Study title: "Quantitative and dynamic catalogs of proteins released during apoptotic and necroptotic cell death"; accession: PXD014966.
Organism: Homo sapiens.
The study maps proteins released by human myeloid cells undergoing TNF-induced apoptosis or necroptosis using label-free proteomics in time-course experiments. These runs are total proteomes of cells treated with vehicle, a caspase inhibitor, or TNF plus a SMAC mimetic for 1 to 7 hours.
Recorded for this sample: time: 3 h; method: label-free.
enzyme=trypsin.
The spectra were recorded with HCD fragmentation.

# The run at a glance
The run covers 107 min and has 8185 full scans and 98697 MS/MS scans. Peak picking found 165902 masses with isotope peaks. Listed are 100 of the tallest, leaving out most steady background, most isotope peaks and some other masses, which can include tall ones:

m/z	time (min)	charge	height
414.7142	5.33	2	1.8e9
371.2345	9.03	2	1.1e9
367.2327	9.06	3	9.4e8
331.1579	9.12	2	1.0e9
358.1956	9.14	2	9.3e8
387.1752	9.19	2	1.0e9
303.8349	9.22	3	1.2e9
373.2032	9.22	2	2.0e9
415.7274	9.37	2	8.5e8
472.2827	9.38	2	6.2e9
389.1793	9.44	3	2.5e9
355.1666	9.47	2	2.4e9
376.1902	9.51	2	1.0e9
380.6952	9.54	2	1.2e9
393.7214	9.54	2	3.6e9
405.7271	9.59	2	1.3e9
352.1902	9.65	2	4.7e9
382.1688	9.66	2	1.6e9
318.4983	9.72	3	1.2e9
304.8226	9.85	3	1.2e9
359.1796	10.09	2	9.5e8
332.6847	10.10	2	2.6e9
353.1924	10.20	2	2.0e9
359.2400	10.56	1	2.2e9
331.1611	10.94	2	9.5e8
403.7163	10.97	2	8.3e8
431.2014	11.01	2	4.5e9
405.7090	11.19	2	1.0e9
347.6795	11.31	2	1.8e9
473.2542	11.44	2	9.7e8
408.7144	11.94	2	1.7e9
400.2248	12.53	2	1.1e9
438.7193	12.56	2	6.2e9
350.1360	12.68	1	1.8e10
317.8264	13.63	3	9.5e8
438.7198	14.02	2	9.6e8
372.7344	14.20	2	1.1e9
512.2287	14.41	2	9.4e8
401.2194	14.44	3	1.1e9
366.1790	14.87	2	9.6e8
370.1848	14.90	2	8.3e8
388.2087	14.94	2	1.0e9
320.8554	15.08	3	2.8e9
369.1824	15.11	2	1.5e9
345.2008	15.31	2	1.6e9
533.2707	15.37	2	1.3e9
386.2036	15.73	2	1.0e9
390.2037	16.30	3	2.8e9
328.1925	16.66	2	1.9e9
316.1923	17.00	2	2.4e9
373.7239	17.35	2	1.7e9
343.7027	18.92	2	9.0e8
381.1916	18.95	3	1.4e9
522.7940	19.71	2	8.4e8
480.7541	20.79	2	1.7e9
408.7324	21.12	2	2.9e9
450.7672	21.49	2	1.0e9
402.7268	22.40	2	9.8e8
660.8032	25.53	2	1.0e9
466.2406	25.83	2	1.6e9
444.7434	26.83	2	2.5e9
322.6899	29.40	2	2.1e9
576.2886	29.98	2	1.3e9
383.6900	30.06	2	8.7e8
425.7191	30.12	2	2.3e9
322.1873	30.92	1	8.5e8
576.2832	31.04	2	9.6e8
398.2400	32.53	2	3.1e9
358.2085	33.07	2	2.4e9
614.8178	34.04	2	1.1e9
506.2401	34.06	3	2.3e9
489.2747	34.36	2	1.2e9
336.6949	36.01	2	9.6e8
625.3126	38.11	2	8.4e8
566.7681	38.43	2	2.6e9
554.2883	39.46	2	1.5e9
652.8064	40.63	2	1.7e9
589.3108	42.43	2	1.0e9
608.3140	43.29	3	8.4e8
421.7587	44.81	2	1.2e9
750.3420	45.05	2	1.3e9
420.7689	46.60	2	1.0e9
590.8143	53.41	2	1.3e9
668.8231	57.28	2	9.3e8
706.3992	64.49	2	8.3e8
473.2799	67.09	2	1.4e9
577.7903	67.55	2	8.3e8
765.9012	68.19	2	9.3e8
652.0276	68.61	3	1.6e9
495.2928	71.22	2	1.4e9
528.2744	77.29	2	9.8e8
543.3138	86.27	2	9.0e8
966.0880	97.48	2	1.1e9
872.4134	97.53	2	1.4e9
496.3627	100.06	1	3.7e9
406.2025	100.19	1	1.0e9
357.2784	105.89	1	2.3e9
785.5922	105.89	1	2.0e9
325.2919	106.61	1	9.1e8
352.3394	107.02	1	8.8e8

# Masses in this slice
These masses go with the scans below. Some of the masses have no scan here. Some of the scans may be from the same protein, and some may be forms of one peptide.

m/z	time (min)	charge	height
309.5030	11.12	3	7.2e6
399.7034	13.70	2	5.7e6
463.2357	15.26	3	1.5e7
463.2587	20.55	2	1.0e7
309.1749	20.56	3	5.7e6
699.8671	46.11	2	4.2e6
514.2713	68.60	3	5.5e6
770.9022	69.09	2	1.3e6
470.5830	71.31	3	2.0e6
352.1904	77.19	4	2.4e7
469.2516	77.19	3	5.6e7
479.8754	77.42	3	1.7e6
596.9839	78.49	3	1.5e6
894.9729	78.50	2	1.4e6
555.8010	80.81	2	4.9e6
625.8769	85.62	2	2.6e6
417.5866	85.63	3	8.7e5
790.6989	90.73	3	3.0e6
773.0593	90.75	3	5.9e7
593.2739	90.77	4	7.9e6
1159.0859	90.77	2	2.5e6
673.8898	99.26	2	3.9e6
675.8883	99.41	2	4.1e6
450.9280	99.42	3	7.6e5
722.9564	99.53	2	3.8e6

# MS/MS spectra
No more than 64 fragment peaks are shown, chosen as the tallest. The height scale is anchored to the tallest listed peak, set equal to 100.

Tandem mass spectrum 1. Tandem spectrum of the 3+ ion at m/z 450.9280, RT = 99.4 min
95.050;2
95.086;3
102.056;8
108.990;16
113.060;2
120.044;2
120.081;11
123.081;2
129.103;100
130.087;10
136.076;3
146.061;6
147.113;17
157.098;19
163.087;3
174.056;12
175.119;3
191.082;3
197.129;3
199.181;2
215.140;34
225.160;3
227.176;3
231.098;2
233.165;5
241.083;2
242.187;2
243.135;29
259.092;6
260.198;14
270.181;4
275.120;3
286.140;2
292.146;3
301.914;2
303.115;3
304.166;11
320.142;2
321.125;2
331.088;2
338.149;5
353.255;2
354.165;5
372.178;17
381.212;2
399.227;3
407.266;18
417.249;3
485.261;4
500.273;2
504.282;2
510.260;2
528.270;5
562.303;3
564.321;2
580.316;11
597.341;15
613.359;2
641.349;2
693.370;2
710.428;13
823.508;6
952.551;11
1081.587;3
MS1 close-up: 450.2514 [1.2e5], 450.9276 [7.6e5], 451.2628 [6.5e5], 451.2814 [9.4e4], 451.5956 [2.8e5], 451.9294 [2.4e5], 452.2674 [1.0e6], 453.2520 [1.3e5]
Explained peaks: y1 +K 147.11; y2 +I 260.20; y3 +F 407.27; y4 +W(+3.99) 597.34; y5 +L 710.43; y6 +L 823.51; y7 +E 952.55; y8 +E 1081.59; b2 +GV 157.10; b3 +L 270.18; b4 +E 399.23; b5 +E 528.27; b6 +L 641.35; y1-NH3 130.09; y4-NH3 580.32; b4-H2O 381.21; b5-H2O 510.26; a2 129.10; a3 242.19; a5 500.27; a6 613.36; int. LL-CO 199.18; int. LE-CO 215.14; int. LL 227.18; int. EE-CO 231.10; int. EE-H2O 241.08; int. LE 243.14; int. EE 259.09; int. LW(+3.99) 304.17; int. W(+3.99)F 338.15; int. LEE-H2O 354.17; int. LEE 372.18; int. LLW(+3.99) 417.25; int. LEEL 485.26; int. LLW(+3.99)F 564.32; imm E 102.06; imm F 120.08
Putative peptide: GVLEELLW(+3.99)FIK (confidence 90%)

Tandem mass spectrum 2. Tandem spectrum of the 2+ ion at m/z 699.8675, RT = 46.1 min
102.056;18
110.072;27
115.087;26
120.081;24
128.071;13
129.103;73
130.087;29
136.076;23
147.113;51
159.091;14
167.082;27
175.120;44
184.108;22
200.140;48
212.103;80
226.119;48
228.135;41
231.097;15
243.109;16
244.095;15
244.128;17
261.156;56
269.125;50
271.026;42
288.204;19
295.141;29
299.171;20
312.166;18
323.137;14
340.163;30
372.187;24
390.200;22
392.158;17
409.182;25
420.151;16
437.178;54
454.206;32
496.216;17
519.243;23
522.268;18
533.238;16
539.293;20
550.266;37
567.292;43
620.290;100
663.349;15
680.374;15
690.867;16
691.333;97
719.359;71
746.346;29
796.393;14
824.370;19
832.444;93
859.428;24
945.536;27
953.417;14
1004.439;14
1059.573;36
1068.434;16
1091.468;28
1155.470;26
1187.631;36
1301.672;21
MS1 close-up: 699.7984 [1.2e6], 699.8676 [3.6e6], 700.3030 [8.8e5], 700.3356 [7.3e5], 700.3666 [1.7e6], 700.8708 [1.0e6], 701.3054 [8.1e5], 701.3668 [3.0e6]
Explained peaks: y1 +K 147.11; y2 +N 261.16; y3 +E 390.20; y4 +E 519.24; y5 +T 620.29; y6 +V 719.36; y7 +L 832.44; y8 +I 945.54; y9 +N 1059.57; y11 +GA 1187.63; y12 +N 1301.67; b2 +PN 212.10; b3 +G 269.13; b4 +A 340.16; b5 +N 454.21; b6 +I 567.29; b7 +L 680.37; y1-H2O 129.10; y1-NH3 130.09; y2-NH3 244.13; y3-H2O 372.19; b4-NH3 323.14; b5-NH3 437.18; b6-NH3 550.27; b7-NH3 663.35; a2 184.11; a4 312.17; a6 539.29; precursor-H2O++ 690.87; int. NI-CO 200.14; int. NI 228.14; int. TE 231.10; int. NGA 243.11; int. EN 244.10; int. ANI 299.17; imm E 102.06
Putative peptide: PNGANILVTEENK (confidence 99%)

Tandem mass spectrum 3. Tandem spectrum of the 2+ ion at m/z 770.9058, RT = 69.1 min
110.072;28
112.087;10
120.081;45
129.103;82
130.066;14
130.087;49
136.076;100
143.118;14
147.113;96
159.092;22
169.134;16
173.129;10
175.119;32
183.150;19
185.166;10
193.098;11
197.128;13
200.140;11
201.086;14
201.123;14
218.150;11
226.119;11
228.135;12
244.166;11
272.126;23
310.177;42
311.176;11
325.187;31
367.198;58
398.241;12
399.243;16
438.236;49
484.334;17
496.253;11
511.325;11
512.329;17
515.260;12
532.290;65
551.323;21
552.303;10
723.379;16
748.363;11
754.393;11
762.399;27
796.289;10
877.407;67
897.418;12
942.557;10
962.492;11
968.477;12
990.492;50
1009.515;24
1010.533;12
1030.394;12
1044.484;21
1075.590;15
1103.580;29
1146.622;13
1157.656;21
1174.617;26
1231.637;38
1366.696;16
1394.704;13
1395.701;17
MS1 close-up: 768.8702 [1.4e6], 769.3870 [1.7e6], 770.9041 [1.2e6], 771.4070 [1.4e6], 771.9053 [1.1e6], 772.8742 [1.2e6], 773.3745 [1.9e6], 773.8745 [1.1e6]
Explained peaks: y1 +K 147.11; y2 +Y 310.18; y3 +G 367.20; y4 +A 438.24; y5 +L 551.32; y9 1009.52; b4 532.29; b6 +SE 748.36; b7 +E 877.41; b8 +I 990.49; b9 +L 1103.58; b10 +A 1174.62; b11 +G 1231.64; b12 +Y 1394.70; y1-H2O 129.10; y1-NH3 130.09; y12-H2O 1366.70; b4-NH3 515.26; a8 962.49; a10 1146.62; precursor-NH3++ 762.40; imm R-NH3 112.09; imm F 120.08; imm Y 136.08; b12 M+1 1395.70
Putative peptide: RIFDSEEILAGYK (confidence 99%)

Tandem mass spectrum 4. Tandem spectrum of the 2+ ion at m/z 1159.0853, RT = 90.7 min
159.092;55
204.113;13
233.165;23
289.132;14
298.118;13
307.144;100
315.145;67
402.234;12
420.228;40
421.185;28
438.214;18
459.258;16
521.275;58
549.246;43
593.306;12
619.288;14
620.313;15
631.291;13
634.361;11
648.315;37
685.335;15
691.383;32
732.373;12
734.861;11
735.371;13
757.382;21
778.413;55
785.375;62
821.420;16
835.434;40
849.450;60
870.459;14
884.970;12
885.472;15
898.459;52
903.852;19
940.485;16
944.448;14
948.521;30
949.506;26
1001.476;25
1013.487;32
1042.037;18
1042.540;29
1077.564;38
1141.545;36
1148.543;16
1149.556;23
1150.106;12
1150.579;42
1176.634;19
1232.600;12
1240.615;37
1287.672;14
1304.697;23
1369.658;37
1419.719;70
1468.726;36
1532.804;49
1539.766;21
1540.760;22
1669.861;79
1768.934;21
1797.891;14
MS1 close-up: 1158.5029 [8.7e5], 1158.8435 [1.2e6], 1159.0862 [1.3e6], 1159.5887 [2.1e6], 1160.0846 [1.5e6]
Explained peaks: y2 +C(+57.02)K 307.14; y3 +L 420.23; y4 +T 521.28; y5 +L 634.36; y6 +G 691.38; y7 +S 778.41; y8 +A 849.45; y9 +V 948.52; y10 +E 1077.56; y11 +V 1176.63; y12 +Q 1304.70; y13 +D 1419.72; y14 +L 1532.80; y15 +H 1669.86; y15++ 835.43; y16 +V 1768.93; y16++ 884.97; y18++ +WQ 1042.04; b3 +AYW 421.19; b4 +Q 549.25; b5 +V 648.32; b6 +H 785.38; b7 +L 898.46; b8 +D 1013.49; b9 +Q 1141.55; b10 +V 1240.62; b11 +E 1369.66; b11++ 685.34; b12 +V 1468.73; b12++ 734.86; b13 +A 1539.77; y2-H2O 289.13; y12-NH3 1287.67; b5-NH3 631.29; a6 757.38; a7 870.46; precursor-NH3++ 1150.58; int. WQ 315.15; imm W 159.09; y16++ M+1 885.47; y18++ M+1 1042.54; b13 M+1 1540.76
Putative peptide: AYWQVHLDQVEVASGLTLC(+57.02)K (confidence 99%)

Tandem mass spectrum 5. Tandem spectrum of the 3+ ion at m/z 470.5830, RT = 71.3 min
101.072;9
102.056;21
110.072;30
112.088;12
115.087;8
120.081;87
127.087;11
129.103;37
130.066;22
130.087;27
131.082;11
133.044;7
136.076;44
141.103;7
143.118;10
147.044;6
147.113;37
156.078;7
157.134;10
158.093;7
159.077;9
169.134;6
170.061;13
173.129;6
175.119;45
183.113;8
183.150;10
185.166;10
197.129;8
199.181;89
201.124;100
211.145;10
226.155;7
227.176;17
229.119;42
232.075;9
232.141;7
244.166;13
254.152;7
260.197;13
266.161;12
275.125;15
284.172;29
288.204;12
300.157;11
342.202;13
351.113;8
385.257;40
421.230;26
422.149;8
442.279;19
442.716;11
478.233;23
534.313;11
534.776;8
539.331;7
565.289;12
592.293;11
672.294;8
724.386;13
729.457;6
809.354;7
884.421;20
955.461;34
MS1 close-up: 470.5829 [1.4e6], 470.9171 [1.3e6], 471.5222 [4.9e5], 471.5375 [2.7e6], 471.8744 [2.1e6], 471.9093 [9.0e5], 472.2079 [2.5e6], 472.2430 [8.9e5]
Explained peaks: y1 +K 147.11; y2 +H 284.17; y3 +H 421.23; y4 +I 534.31; y5 +W(+3.99) 724.39; y6 +C(+57.02) 884.42; y6++ 442.72; y7 +A 955.46; y7++ 478.23; y8++ +I 534.78; y9++ +D 592.29; b2 +LL 227.18; b3 +D 342.20; y1-H2O 129.10; y1-NH3 130.09; y2-H2O 266.16; a2 199.18; int. DIA 300.16; int. AC(+57.02)W(+3.99) 422.15; imm H 110.07; imm C(cam) 133.04
Putative peptide: LLDIAC(+57.02)W(+3.99)IHHK (confidence 90%)

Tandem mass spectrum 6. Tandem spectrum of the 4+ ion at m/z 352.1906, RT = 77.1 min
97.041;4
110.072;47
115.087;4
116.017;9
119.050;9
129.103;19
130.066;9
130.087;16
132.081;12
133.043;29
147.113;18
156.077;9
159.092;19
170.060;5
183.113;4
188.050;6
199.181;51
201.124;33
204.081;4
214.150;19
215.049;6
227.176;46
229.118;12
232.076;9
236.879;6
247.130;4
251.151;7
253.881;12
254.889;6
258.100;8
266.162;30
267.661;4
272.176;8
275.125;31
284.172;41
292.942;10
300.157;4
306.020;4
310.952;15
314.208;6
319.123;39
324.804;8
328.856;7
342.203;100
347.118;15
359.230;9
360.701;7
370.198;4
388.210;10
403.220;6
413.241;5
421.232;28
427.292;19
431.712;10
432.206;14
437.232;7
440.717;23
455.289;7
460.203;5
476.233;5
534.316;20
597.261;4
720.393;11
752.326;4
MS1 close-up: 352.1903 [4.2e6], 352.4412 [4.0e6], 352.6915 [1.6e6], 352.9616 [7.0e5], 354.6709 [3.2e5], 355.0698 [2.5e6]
Compared with scan 5, this peptide measures about 3.99 Da lighter. Recurring here: that scan's b2, b3, y1, y2, y3 and y4. Moved by the same mass, divided by the ion's charge: that scan's y5 to 720.39, y6++ to 440.72, y7++ to 476.23.
Explained peaks: y1 +K 147.11; y2 +H 284.17; y3 +H 421.23; y4 +I 534.32; y4++ 267.66; y5 +W 720.39; y5++ 360.70; y6++ +C(+57.02) 440.72; y7++ +A 476.23; b2 +LL 227.18; b3 +D 342.20; b4 +I 455.29; y1-H2O 129.10; y1-NH3 130.09; y2-H2O 266.16; y3-H2O 403.22; y6-NH3++ 432.21; a2 199.18; a3 314.21; a4 427.29; int. LD-CO 201.12; int. AC(+57.02)-CO 204.08; int. LD 229.12; int. AC(+57.02) 232.08; int. HH-CO 247.13; int. IH 251.15; int. HH 275.13; int. DIA 300.16; int. C(+57.02)W-CO 319.12; int. C(+57.02)W 347.12; int. IHH 388.21; int. LDIA 413.24; int. WIH 437.23; int. C(+57.02)WI 460.20; int. C(+57.02)WIH 597.26; imm H 110.07; imm C(cam) 133.04; imm W 159.09
Putative peptide: LLDIAC(+57.02)WIHHK (confidence 99%)

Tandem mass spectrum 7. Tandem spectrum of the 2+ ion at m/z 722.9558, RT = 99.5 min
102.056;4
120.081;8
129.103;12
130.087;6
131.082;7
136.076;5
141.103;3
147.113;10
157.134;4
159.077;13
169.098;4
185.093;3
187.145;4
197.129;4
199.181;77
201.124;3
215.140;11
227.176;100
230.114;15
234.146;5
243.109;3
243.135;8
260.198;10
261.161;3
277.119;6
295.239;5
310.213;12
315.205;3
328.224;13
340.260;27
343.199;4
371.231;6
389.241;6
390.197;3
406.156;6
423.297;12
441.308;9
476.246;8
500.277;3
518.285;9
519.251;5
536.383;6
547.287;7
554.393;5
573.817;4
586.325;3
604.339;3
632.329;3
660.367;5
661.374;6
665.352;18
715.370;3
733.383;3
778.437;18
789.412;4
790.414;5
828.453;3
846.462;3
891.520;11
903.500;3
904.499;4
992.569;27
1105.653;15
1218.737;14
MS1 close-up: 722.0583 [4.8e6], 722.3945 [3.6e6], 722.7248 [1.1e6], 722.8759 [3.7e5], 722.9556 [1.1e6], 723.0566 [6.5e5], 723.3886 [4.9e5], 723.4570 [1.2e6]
Explained peaks: y1 +K 147.11; y2 +L 260.20; y3 +E 389.24; y4 +E 518.29; y5 +F 665.35; y6 +L 778.44; y7 +L 891.52; y8 +T 992.57; y9 +L 1105.65; y10 +L 1218.74; b2 +IL 227.18; b3 +L 340.26; b5 +LT 554.39; y1-H2O 129.10; y1-NH3 130.09; y3-H2O 371.23; y4-H2O 500.28; b5-H2O 536.38; a2 199.18; int. LT-CO 187.15; int. LT-H2O 197.13; int. LT 215.14; int. EL 243.14; int. LF 261.16; int. FE 277.12; int. LLT-H2O 310.21; int. LLT 328.22; int. LLLT 441.31; imm E 102.06; imm F 120.08
Putative peptide: ILLLTLLFEELK (confidence 99%)

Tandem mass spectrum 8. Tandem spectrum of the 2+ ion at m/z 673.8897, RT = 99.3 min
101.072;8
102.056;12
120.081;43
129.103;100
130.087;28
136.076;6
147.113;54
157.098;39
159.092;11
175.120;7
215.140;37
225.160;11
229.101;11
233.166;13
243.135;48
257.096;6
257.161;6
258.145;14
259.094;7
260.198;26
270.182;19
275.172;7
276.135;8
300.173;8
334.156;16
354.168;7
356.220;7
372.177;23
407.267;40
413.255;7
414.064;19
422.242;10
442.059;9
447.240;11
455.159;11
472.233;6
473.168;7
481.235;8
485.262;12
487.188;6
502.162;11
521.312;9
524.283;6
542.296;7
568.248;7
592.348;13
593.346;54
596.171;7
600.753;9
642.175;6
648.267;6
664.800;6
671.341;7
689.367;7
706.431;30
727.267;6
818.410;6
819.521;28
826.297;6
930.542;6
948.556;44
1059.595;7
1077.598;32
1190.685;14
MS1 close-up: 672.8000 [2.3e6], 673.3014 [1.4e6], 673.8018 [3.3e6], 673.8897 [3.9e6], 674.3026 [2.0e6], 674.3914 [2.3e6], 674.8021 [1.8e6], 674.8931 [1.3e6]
Relative to scan 1, this peptide measures about 4.00 Da lighter. Recurring here: scan 1's b2, b3, y1, y2 and y3. Moved by the same mass: that scan's y4 to 593.35, y5 to 706.43, y6 to 819.52, y7 to 948.56, y8 to 1077.60.
Explained peaks: y1 +K 147.11; y2 +I 260.20; y3 +F 407.27; y4 +W 593.35; y5 +L 706.43; y6 +L 819.52; y7 +E 948.56; y8 +E 1077.60; y9 +L 1190.69; b2 +GV 157.10; b3 +L 270.18; y1-NH3 130.09; y7-H2O 930.54; y8-H2O 1059.60; a2 129.10; int. LE-CO 215.14; int. LE 243.14; int. EE 259.09; int. LW 300.17; int. WF 334.16; int. LEE-H2O 354.17; int. ELL 356.22; int. LEE 372.18; int. LLW 413.26; int. LWF 447.24; int. LEEL 485.26; int. ELLW 542.30; imm E 102.06; imm F 120.08; imm W 159.09
Putative peptide: GVLEELLWFIK (confidence 99%)

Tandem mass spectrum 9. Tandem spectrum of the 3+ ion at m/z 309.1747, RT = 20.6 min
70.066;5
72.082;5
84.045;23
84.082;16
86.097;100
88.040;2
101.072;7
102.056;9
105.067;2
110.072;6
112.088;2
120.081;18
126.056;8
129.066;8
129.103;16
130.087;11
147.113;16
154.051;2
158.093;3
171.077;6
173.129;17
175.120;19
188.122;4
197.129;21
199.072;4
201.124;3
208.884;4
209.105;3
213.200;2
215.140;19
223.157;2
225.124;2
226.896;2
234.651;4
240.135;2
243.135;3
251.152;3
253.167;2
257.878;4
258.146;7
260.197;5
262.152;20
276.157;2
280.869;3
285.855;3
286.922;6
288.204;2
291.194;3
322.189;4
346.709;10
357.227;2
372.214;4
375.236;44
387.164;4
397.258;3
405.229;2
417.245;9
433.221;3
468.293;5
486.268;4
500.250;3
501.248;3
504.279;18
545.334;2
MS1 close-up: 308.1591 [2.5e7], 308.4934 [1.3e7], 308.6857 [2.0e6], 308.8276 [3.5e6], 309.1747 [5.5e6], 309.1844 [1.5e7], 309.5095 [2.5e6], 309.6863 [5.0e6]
Explained peaks: y1 +K 147.11; y2 +I 260.20; y3 +H 397.26; y4 +A 468.29; y4++ 234.65; y5++ +L 291.19; y1-H2O 129.10; y1-NH3 130.09; y6-NH3++ 346.71; b2-H2O 199.07; a1 102.06; int. LAH 322.19; imm E-H2O 84.05; imm K-NH3 84.08; imm L/I 86.10; imm Q 101.07; imm H 110.07
Putative peptide: ESQLAHIK (confidence 99%)

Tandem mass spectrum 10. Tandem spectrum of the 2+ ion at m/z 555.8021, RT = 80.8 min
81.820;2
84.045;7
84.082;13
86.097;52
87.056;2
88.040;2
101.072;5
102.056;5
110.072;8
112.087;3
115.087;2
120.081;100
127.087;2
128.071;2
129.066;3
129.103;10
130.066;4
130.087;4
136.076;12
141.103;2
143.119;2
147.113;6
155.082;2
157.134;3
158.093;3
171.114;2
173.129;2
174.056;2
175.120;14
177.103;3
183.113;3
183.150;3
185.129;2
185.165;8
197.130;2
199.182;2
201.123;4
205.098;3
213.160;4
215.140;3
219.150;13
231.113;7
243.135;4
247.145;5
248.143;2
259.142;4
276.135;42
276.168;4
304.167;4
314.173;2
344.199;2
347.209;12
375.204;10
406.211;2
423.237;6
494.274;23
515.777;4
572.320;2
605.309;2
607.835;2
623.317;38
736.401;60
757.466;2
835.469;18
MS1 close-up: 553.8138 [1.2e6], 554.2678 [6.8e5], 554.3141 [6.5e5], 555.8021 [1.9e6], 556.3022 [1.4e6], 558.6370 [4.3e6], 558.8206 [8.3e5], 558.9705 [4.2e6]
Explained peaks: y1 +R 175.12; y2 +T 276.17; y3 +F 423.24; y4 +A 494.27; y5 +E 623.32; y6 +I 736.40; y7 +V 835.47; b2 +AG 129.07; b3 +F 276.14; b4 +V 375.20; y1-NH3 158.09; y2-NH3 259.14; y3-NH3 406.21; y5-H2O 605.31; a2 101.07; a3 248.14; a4 347.21; int. GF-CO 177.10; int. VI-CO 185.17; int. GF 205.10; int. VI 213.16; int. IE-CO 215.14; int. FV-CO 219.15; int. IE 243.14; int. FV 247.15; int. GFV 304.17; int. IEA 314.17; imm E-H2O 84.05; imm L/I 86.10; imm E 102.06; imm R-NH3 112.09; imm F 120.08
Putative peptide: AGFVIEAFTR (confidence 99%)

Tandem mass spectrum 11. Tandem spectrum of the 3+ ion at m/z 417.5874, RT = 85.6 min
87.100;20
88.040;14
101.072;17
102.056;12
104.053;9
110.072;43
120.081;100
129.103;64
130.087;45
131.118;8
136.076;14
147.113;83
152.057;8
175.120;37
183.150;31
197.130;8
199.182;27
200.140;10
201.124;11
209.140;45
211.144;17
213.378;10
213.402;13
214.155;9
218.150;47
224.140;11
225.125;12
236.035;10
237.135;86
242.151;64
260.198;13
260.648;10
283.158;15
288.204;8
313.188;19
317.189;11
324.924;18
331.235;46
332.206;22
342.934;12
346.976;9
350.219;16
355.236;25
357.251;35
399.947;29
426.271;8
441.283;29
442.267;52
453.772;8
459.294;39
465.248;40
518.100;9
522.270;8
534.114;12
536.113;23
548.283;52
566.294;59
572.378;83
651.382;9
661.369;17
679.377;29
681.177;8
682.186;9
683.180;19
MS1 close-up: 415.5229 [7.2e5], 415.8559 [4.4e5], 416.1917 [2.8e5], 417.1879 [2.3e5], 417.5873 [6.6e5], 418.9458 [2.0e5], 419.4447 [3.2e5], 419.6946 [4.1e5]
Explained peaks: y1 +K 147.11; y2 +A 218.15; y3 +L 331.24; y4 +Q 459.29; y5 +I 572.38; b2 +HV 237.14; b3 +L 350.22; b4 +D 465.25; b5 +T 566.29; b6 +L 679.38; y1-H2O 129.10; y1-NH3 130.09; y2-H2O 200.14; y2-NH3 201.12; y4-H2O 441.28; y4-NH3 442.27; b3-H2O 332.21; b5-H2O 548.28; b6-H2O 661.37; a2 209.14; a6 651.38; int. IQ-CO 214.16; int. IQ 242.15; int. QLA 313.19; int. LIQ 355.24; int. IQLA 426.27; imm D 88.04; imm Q 101.07; imm H 110.07
Putative peptide: HVLDTLIQLAK (confidence 99%)

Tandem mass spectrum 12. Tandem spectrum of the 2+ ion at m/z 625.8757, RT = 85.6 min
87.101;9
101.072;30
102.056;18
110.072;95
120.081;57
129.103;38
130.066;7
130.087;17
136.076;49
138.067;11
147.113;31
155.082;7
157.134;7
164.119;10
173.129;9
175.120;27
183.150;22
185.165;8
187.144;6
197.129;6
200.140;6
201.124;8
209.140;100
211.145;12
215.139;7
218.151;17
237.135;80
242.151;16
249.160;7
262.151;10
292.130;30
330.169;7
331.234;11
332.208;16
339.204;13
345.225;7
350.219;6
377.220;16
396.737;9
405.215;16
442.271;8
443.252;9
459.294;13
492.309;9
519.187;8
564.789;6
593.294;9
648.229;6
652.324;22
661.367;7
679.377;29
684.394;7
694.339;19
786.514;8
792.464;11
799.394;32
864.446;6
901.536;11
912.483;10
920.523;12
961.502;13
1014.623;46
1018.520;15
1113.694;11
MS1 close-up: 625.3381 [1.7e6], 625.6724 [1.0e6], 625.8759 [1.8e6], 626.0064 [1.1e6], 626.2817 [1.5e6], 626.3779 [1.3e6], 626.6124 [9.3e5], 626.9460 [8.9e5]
Same neutral mass as scan 11, in a different charge state and at about the same time. Shared peaks include scan 11's b2, b3, b6, y1, y2, y3 and y4.
Explained peaks: y1 +K 147.11; y2 +A 218.15; y3 +L 331.23; y4 +Q 459.29; y7 +TLI 786.51; y8 +D 901.54; y9 +L 1014.62; y10 +V 1113.69; b2 +HV 237.14; b3 +L 350.22; b6 +DTL 679.38; b7 +I 792.46; b7++ 396.74; b8 +Q 920.52; y1-H2O 129.10; y1-NH3 130.09; y2-H2O 200.14; y2-NH3 201.12; y4-NH3 442.27; b3-H2O 332.21; b6-H2O 661.37; a2 209.14; int. TL-CO 187.14; int. TL-H2O 197.13; int. TL 215.14; int. IQ 242.15; int. LDT 330.17; int. LDTL 443.25; imm Q 101.07; imm H 110.07
Putative peptide: HVLDTLIQLAK (confidence 99%)
Apparently also in the isolation window: AGYIIPLQGPGLTTTESR (3+), giving y1 175.12; y2 262.15; b3 292.13; b4 405.22; y5 593.29; y6 694.34; y8 864.45; y9 961.50; y10 1018.52

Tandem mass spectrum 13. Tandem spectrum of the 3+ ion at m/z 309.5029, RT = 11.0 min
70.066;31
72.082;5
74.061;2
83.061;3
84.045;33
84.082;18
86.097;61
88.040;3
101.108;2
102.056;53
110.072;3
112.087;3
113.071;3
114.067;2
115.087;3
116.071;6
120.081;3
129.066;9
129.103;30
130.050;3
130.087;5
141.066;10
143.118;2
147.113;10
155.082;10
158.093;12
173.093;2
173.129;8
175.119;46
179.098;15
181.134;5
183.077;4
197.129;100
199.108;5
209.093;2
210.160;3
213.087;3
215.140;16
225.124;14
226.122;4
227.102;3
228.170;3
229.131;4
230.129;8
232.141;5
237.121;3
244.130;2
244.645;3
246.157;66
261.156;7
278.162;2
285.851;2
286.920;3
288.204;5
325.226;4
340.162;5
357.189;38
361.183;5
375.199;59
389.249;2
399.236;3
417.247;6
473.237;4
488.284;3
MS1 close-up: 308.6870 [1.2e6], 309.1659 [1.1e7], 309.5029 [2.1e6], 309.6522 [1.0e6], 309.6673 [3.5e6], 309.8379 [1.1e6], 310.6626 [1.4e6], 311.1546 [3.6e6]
Explained peaks: no ion series assigned
Putative peptide: no reliable match

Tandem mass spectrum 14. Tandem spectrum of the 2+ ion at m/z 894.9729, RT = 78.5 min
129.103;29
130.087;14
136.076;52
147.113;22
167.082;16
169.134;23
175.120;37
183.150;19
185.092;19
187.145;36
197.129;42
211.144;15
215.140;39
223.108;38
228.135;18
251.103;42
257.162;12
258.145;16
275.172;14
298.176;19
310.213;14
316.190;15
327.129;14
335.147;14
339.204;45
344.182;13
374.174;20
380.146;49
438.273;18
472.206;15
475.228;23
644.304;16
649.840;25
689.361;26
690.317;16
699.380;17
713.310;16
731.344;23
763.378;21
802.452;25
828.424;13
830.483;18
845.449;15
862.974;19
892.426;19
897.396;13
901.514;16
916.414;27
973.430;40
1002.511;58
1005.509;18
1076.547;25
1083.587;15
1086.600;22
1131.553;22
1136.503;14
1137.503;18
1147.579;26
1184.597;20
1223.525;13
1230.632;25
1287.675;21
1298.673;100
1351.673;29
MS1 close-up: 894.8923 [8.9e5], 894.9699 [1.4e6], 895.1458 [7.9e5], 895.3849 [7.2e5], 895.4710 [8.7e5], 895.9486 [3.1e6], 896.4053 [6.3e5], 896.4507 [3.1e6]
Explained peaks: y1 +K 147.11; y2 +Q 275.17; y7 763.38; y8 +E 892.43; y9 +L 1005.51; y10 +A 1076.55; y11 +A 1147.58; y13 +GF 1351.67; y16++ +PLQ 845.45; b2 +VP 197.13; b3 +L 310.21; b4 +Q 438.27; b11 1083.59; b12 +M(+15.99) 1230.63; y1-H2O 129.10; y1-NH3 130.09; y2-H2O 257.16; y2-NH3 258.15; y7-CH4SO 699.38; y8-CH4SO 828.42; y13-CH4SO 1287.68; a2 169.13; precursor-CH4SO++ 862.97; int. PLQ 339.20
Putative peptide: VPLQGFAALEGM(+15.99)NGIQK (confidence 99%)

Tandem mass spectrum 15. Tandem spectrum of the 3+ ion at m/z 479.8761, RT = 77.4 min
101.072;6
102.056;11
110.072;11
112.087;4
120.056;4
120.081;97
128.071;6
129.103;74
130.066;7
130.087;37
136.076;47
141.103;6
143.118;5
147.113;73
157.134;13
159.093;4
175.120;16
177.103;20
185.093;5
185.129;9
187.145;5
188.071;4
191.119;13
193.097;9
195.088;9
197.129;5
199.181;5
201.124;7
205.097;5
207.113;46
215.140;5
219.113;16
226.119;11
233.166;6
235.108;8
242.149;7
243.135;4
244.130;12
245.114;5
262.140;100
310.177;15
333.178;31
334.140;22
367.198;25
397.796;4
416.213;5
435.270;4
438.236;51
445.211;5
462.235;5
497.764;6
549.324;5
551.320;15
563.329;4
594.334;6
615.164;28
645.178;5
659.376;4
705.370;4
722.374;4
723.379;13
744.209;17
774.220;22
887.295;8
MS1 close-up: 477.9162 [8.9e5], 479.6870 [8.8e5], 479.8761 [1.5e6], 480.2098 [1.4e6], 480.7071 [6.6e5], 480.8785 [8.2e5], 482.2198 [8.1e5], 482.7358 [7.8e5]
Against scan 3, this peptide measures about 103.19 Da lighter. The peaks in common include that scan's y1, y2, y3, y4 and y5. Moved by the same mass: that scan's b6 to 645.18 (b5 here), b7 to 774.22 (b6 here), b8 to 887.30 (b7 here).
Explained peaks: y1 +K 147.11; y2 +Y 310.18; y3 +G 367.20; y4 +A 438.24; y5 +L 551.32; b5 645.18; b6 +E 774.22; b7 +I 887.30; y1-H2O 129.10; y1-NH3 130.09; a2 233.17; int. LAG 242.15; imm E 102.06; imm F 120.08; imm Y 136.08
Putative peptide: IFDSEEILAGYK and an iron(III) ion in place of three protons (+52.911 Da), position not fixed by the fragments (confidence 90%)

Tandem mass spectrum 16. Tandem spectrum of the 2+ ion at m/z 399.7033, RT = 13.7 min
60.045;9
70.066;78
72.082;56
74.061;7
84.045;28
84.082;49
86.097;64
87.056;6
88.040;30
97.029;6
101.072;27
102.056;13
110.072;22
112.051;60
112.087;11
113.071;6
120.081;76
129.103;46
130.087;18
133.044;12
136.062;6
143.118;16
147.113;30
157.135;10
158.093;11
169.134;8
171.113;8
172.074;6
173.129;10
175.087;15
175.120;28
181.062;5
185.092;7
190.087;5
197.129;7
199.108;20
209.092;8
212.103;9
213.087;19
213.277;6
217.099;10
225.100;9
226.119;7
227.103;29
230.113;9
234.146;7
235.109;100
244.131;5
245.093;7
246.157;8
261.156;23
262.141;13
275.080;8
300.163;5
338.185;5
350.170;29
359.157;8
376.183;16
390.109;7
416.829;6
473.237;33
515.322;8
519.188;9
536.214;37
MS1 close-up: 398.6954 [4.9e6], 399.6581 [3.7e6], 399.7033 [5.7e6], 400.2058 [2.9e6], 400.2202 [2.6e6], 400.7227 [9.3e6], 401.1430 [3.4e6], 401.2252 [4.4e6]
Explained peaks: y1 +K 147.11; y2 +N 261.16; y3 +D 376.18; y4 +P 473.24; y6++ +PE 350.17; b2 +VP 197.13; y1-H2O 129.10; y1-NH3 130.09; y2-NH3 244.13; y3-NH3 359.16; a2 169.13; imm P 70.07; imm V 72.08; imm E-H2O 84.05; imm K-NH3 84.08; imm N 87.06; imm D 88.04; imm E 102.06
Putative peptide: VPEPDNK (confidence 99%)

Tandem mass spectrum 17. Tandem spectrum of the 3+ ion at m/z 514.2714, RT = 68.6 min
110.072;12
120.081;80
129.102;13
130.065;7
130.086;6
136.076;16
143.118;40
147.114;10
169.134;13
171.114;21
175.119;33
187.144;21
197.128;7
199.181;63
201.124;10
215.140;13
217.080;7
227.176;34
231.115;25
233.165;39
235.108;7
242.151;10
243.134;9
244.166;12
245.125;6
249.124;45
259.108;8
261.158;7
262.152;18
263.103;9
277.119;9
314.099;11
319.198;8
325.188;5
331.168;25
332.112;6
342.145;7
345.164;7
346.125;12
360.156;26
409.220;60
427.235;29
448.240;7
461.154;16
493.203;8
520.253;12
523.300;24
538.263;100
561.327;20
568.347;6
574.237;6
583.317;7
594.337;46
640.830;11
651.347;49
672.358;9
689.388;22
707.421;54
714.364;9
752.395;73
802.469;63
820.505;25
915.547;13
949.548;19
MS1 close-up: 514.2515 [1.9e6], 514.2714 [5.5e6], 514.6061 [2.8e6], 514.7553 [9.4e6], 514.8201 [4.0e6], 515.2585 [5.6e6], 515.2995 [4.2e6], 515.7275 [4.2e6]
Explained peaks: y1 +R 175.12; y4 +GYK 523.30; y4++ 262.15; y5 +A 594.34; y6 +L 707.42; y7 +I 820.51; y8 +E 949.55; y10++ +SE 583.32; y11++ +D 640.83; y12++ +F 714.36; b2 +IF 261.16; a2 233.17; int. LAG 242.15; int. SEE 346.13; int. DSEE 461.15; imm F 120.08; imm Y 136.08
Putative peptide: IFDSEEILAGYKR (confidence 99%)
Apparently also in the isolation window: LLLQLEATK (2+), giving y1 147.11; b2 227.18; y3 319.20; y4 448.24; y5 561.33; y6 689.39; y7 802.47; y8 915.55

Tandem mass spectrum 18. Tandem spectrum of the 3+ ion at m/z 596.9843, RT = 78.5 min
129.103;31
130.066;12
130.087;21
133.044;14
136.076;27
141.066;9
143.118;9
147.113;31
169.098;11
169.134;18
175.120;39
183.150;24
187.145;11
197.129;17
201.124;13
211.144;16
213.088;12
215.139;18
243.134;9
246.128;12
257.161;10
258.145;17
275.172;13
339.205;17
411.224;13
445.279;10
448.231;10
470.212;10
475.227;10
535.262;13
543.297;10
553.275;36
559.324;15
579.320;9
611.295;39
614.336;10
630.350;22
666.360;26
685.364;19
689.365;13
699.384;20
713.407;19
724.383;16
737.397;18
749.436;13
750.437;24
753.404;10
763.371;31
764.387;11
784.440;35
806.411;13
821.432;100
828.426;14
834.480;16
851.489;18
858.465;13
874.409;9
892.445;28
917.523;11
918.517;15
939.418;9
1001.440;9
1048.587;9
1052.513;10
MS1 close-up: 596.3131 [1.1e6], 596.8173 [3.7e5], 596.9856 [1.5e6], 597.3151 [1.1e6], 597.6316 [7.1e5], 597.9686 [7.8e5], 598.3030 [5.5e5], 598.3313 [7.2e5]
Same neutral mass as scan 14, in a different charge state and at about the same time. Recurring here: that scan's b2, y1 and y2.
Explained peaks: y1 +K 147.11; y2 +Q 275.17; y4 +GI 445.28; y5 +N 559.32; b2 +VP 197.13; b7 713.41; b8 +A 784.44; y1-H2O 129.10; y1-NH3 130.09; y2-H2O 257.16; y2-NH3 258.15; y7-CH4SO 699.38; y8-CH4SO 828.43; y8-H2O 874.41; a2 169.13; int. PLQ 339.21; int. PLQGF 543.30; int. PLQGFA 614.34
Putative peptide: VPLQGFAALEGM(+15.99)NGIQK (confidence 99%)

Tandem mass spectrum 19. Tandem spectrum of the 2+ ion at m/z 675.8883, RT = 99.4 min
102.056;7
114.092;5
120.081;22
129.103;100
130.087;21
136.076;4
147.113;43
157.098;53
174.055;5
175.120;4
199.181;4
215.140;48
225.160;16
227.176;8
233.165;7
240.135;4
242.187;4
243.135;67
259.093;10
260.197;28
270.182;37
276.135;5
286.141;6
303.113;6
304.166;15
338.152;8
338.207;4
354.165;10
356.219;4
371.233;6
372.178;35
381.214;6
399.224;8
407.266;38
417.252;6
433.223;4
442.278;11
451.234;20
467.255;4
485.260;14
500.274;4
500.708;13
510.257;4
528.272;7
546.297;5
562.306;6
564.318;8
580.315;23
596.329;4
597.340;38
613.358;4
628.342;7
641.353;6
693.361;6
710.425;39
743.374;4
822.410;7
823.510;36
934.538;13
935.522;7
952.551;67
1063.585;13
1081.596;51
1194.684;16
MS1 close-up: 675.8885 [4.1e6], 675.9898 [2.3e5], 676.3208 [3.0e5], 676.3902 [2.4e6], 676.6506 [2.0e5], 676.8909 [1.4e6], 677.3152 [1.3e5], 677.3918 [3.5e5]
Same neutral mass as scan 1, in a different charge state and at about the same time. Recurring here: scan 1's y1, y2, y3, y4, y5, y6, y7 and y8.
Explained peaks: y1 +K 147.11; y2 +I 260.20; y3 +F 407.27; y4 +W(+3.99) 597.34; y5 +L 710.43; y6 +L 823.51; y7 +E 952.55; y8 +E 1081.60; y9 +L 1194.68; b2 +GV 157.10; b3 +L 270.18; b4 +E 399.22; b5 +E 528.27; b6 +L 641.35; y1-NH3 130.09; y4-NH3 580.32; y7-H2O 934.54; y7-NH3 935.52; y8-H2O 1063.59; b4-H2O 381.21; b5-H2O 510.26; a2 129.10; a3 242.19; a4 371.23; a5 500.27; a6 613.36; int. LL-CO 199.18; int. LE-CO 215.14; int. LL 227.18; int. LE 243.14; int. EE 259.09; int. LW(+3.99) 304.17; int. W(+3.99)F 338.15; int. ELL-H2O 338.21; int. LEE-H2O 354.17; int. ELL 356.22; int. LEE 372.18; int. LLW(+3.99) 417.25; int. LW(+3.99)F 451.23; int. LEEL 485.26; int. ELLW(+3.99) 546.30; int. LLW(+3.99)F 564.32; imm E 102.06; imm F 120.08
Putative peptide: GVLEELLW(+3.99)FIK (confidence 90%)

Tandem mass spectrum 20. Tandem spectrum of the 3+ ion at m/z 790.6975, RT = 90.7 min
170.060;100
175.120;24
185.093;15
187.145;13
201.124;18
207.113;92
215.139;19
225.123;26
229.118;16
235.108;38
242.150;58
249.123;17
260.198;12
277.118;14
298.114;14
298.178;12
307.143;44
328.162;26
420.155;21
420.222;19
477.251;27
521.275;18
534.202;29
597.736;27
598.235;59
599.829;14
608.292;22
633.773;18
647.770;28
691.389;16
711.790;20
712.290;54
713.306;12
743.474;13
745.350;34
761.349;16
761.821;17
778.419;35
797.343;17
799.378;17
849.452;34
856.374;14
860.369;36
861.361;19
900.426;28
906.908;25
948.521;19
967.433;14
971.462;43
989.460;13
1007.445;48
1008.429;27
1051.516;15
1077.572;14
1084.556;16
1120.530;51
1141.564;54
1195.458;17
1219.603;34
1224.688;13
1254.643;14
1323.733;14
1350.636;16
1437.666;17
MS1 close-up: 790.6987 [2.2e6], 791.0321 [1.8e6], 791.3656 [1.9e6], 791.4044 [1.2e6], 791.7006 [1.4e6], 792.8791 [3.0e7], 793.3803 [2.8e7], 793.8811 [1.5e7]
Compared with scan 4, the neutral mass is about 52.91 Da heavier. Shared peaks include that scan's y2, y3, y4, y6, y7, y8, y9 and y10. Moved by the same mass, divided by the ion's charge: scan 4's b11++ to 711.79.
Explained peaks: y2 +C(+57.02)K 307.14; y3 +L 420.22; y4 +T 521.28; y6 +GL 691.39; y7 +S 778.42; y8 +A 849.45; y9 +V 948.52; y10 +E 1077.57; b2 +AY 235.11; b9++ 597.74; b11++ +VE 711.79; b15-NH3++ 860.37; b17-NH3++ 967.43; a2 207.11
Putative peptide: AYWQVHLDQVEVASGLTLC(+57.02)K + an iron(III) ion in place of three protons (+52.911 Da) (site open) (confidence 90%)

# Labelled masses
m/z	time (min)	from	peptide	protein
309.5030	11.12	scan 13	unassigned	-
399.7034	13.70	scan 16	VPEPDNK	TOP1
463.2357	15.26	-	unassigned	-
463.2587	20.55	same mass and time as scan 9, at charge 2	ESQLAHIK	HUWE1
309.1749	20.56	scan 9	ESQLAHIK	HUWE1
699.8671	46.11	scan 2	PNGANILVTEENK	HUWE1
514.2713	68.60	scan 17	IFDSEEILAGYKR	NARS1
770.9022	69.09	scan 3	RIFDSEEILAGYK	NARS1
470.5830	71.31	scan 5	LLDIAC(+57.02)W(+3.99)IHHK	CTSD
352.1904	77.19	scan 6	LLDIAC(+57.02)WIHHK	CTSD
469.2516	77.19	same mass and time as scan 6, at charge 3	LLDIAC(+57.02)WIHHK	CTSD
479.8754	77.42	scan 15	IFDSEEILAGYK with an iron(III) ion in place of three protons (+52.911 Da) (unlocalised)	NARS1
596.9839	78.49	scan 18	VPLQGFAALEGM(+15.99)NGIQK	HUWE1
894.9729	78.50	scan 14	VPLQGFAALEGM(+15.99)NGIQK	HUWE1
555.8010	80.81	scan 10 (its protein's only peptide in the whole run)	AGFVIEAFTR	METTL9 (rests on one peptide)
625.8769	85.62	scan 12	HVLDTLIQLAK	HUWE1
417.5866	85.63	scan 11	HVLDTLIQLAK	HUWE1
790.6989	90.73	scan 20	AYWQVHLDQVEVASGLTLC(+57.02)K with an iron(III) ion in place of three protons (+52.911 Da) (unlocalised)	CTSD
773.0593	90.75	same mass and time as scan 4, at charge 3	AYWQVHLDQVEVASGLTLC(+57.02)K	CTSD
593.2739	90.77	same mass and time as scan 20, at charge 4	AYWQVHLDQVEVASGLTLC(+57.02)K and an iron(III) ion in place of three protons (+52.911 Da), position not fixed by the fragments	CTSD
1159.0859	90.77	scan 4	AYWQVHLDQVEVASGLTLC(+57.02)K	CTSD
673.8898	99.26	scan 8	GVLEELLWFIK	TYMS
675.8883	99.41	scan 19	GVLEELLW(+3.99)FIK	TYMS
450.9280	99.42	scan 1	GVLEELLW(+3.99)FIK	TYMS
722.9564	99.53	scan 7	ILLLTLLFEELK	HUWE1

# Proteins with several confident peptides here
- Scans 2, 7, 9, 11, 12, 14 and 18: 5 peptides of E3 ubiquitin-protein ligase HUWE1 (HUWE1, Q7Z6Z7). These scans cover residues 1530-1541, 3335-3345, 3905-3912, 4191-4203 and 4306-4322 of its 4374 residues.
- Scans 3, 15 and 17: 3 peptides of Asparagine--tRNA ligase, cytoplasmic (NARS1, O43776). These scans cover residues 478-491 of its 548 residues.
- Scans 4, 5, 6 and 20: 2 peptides of Cathepsin D (CTSD, P07339). These scans cover residues 112-122 and 268-287 of its 412 residues.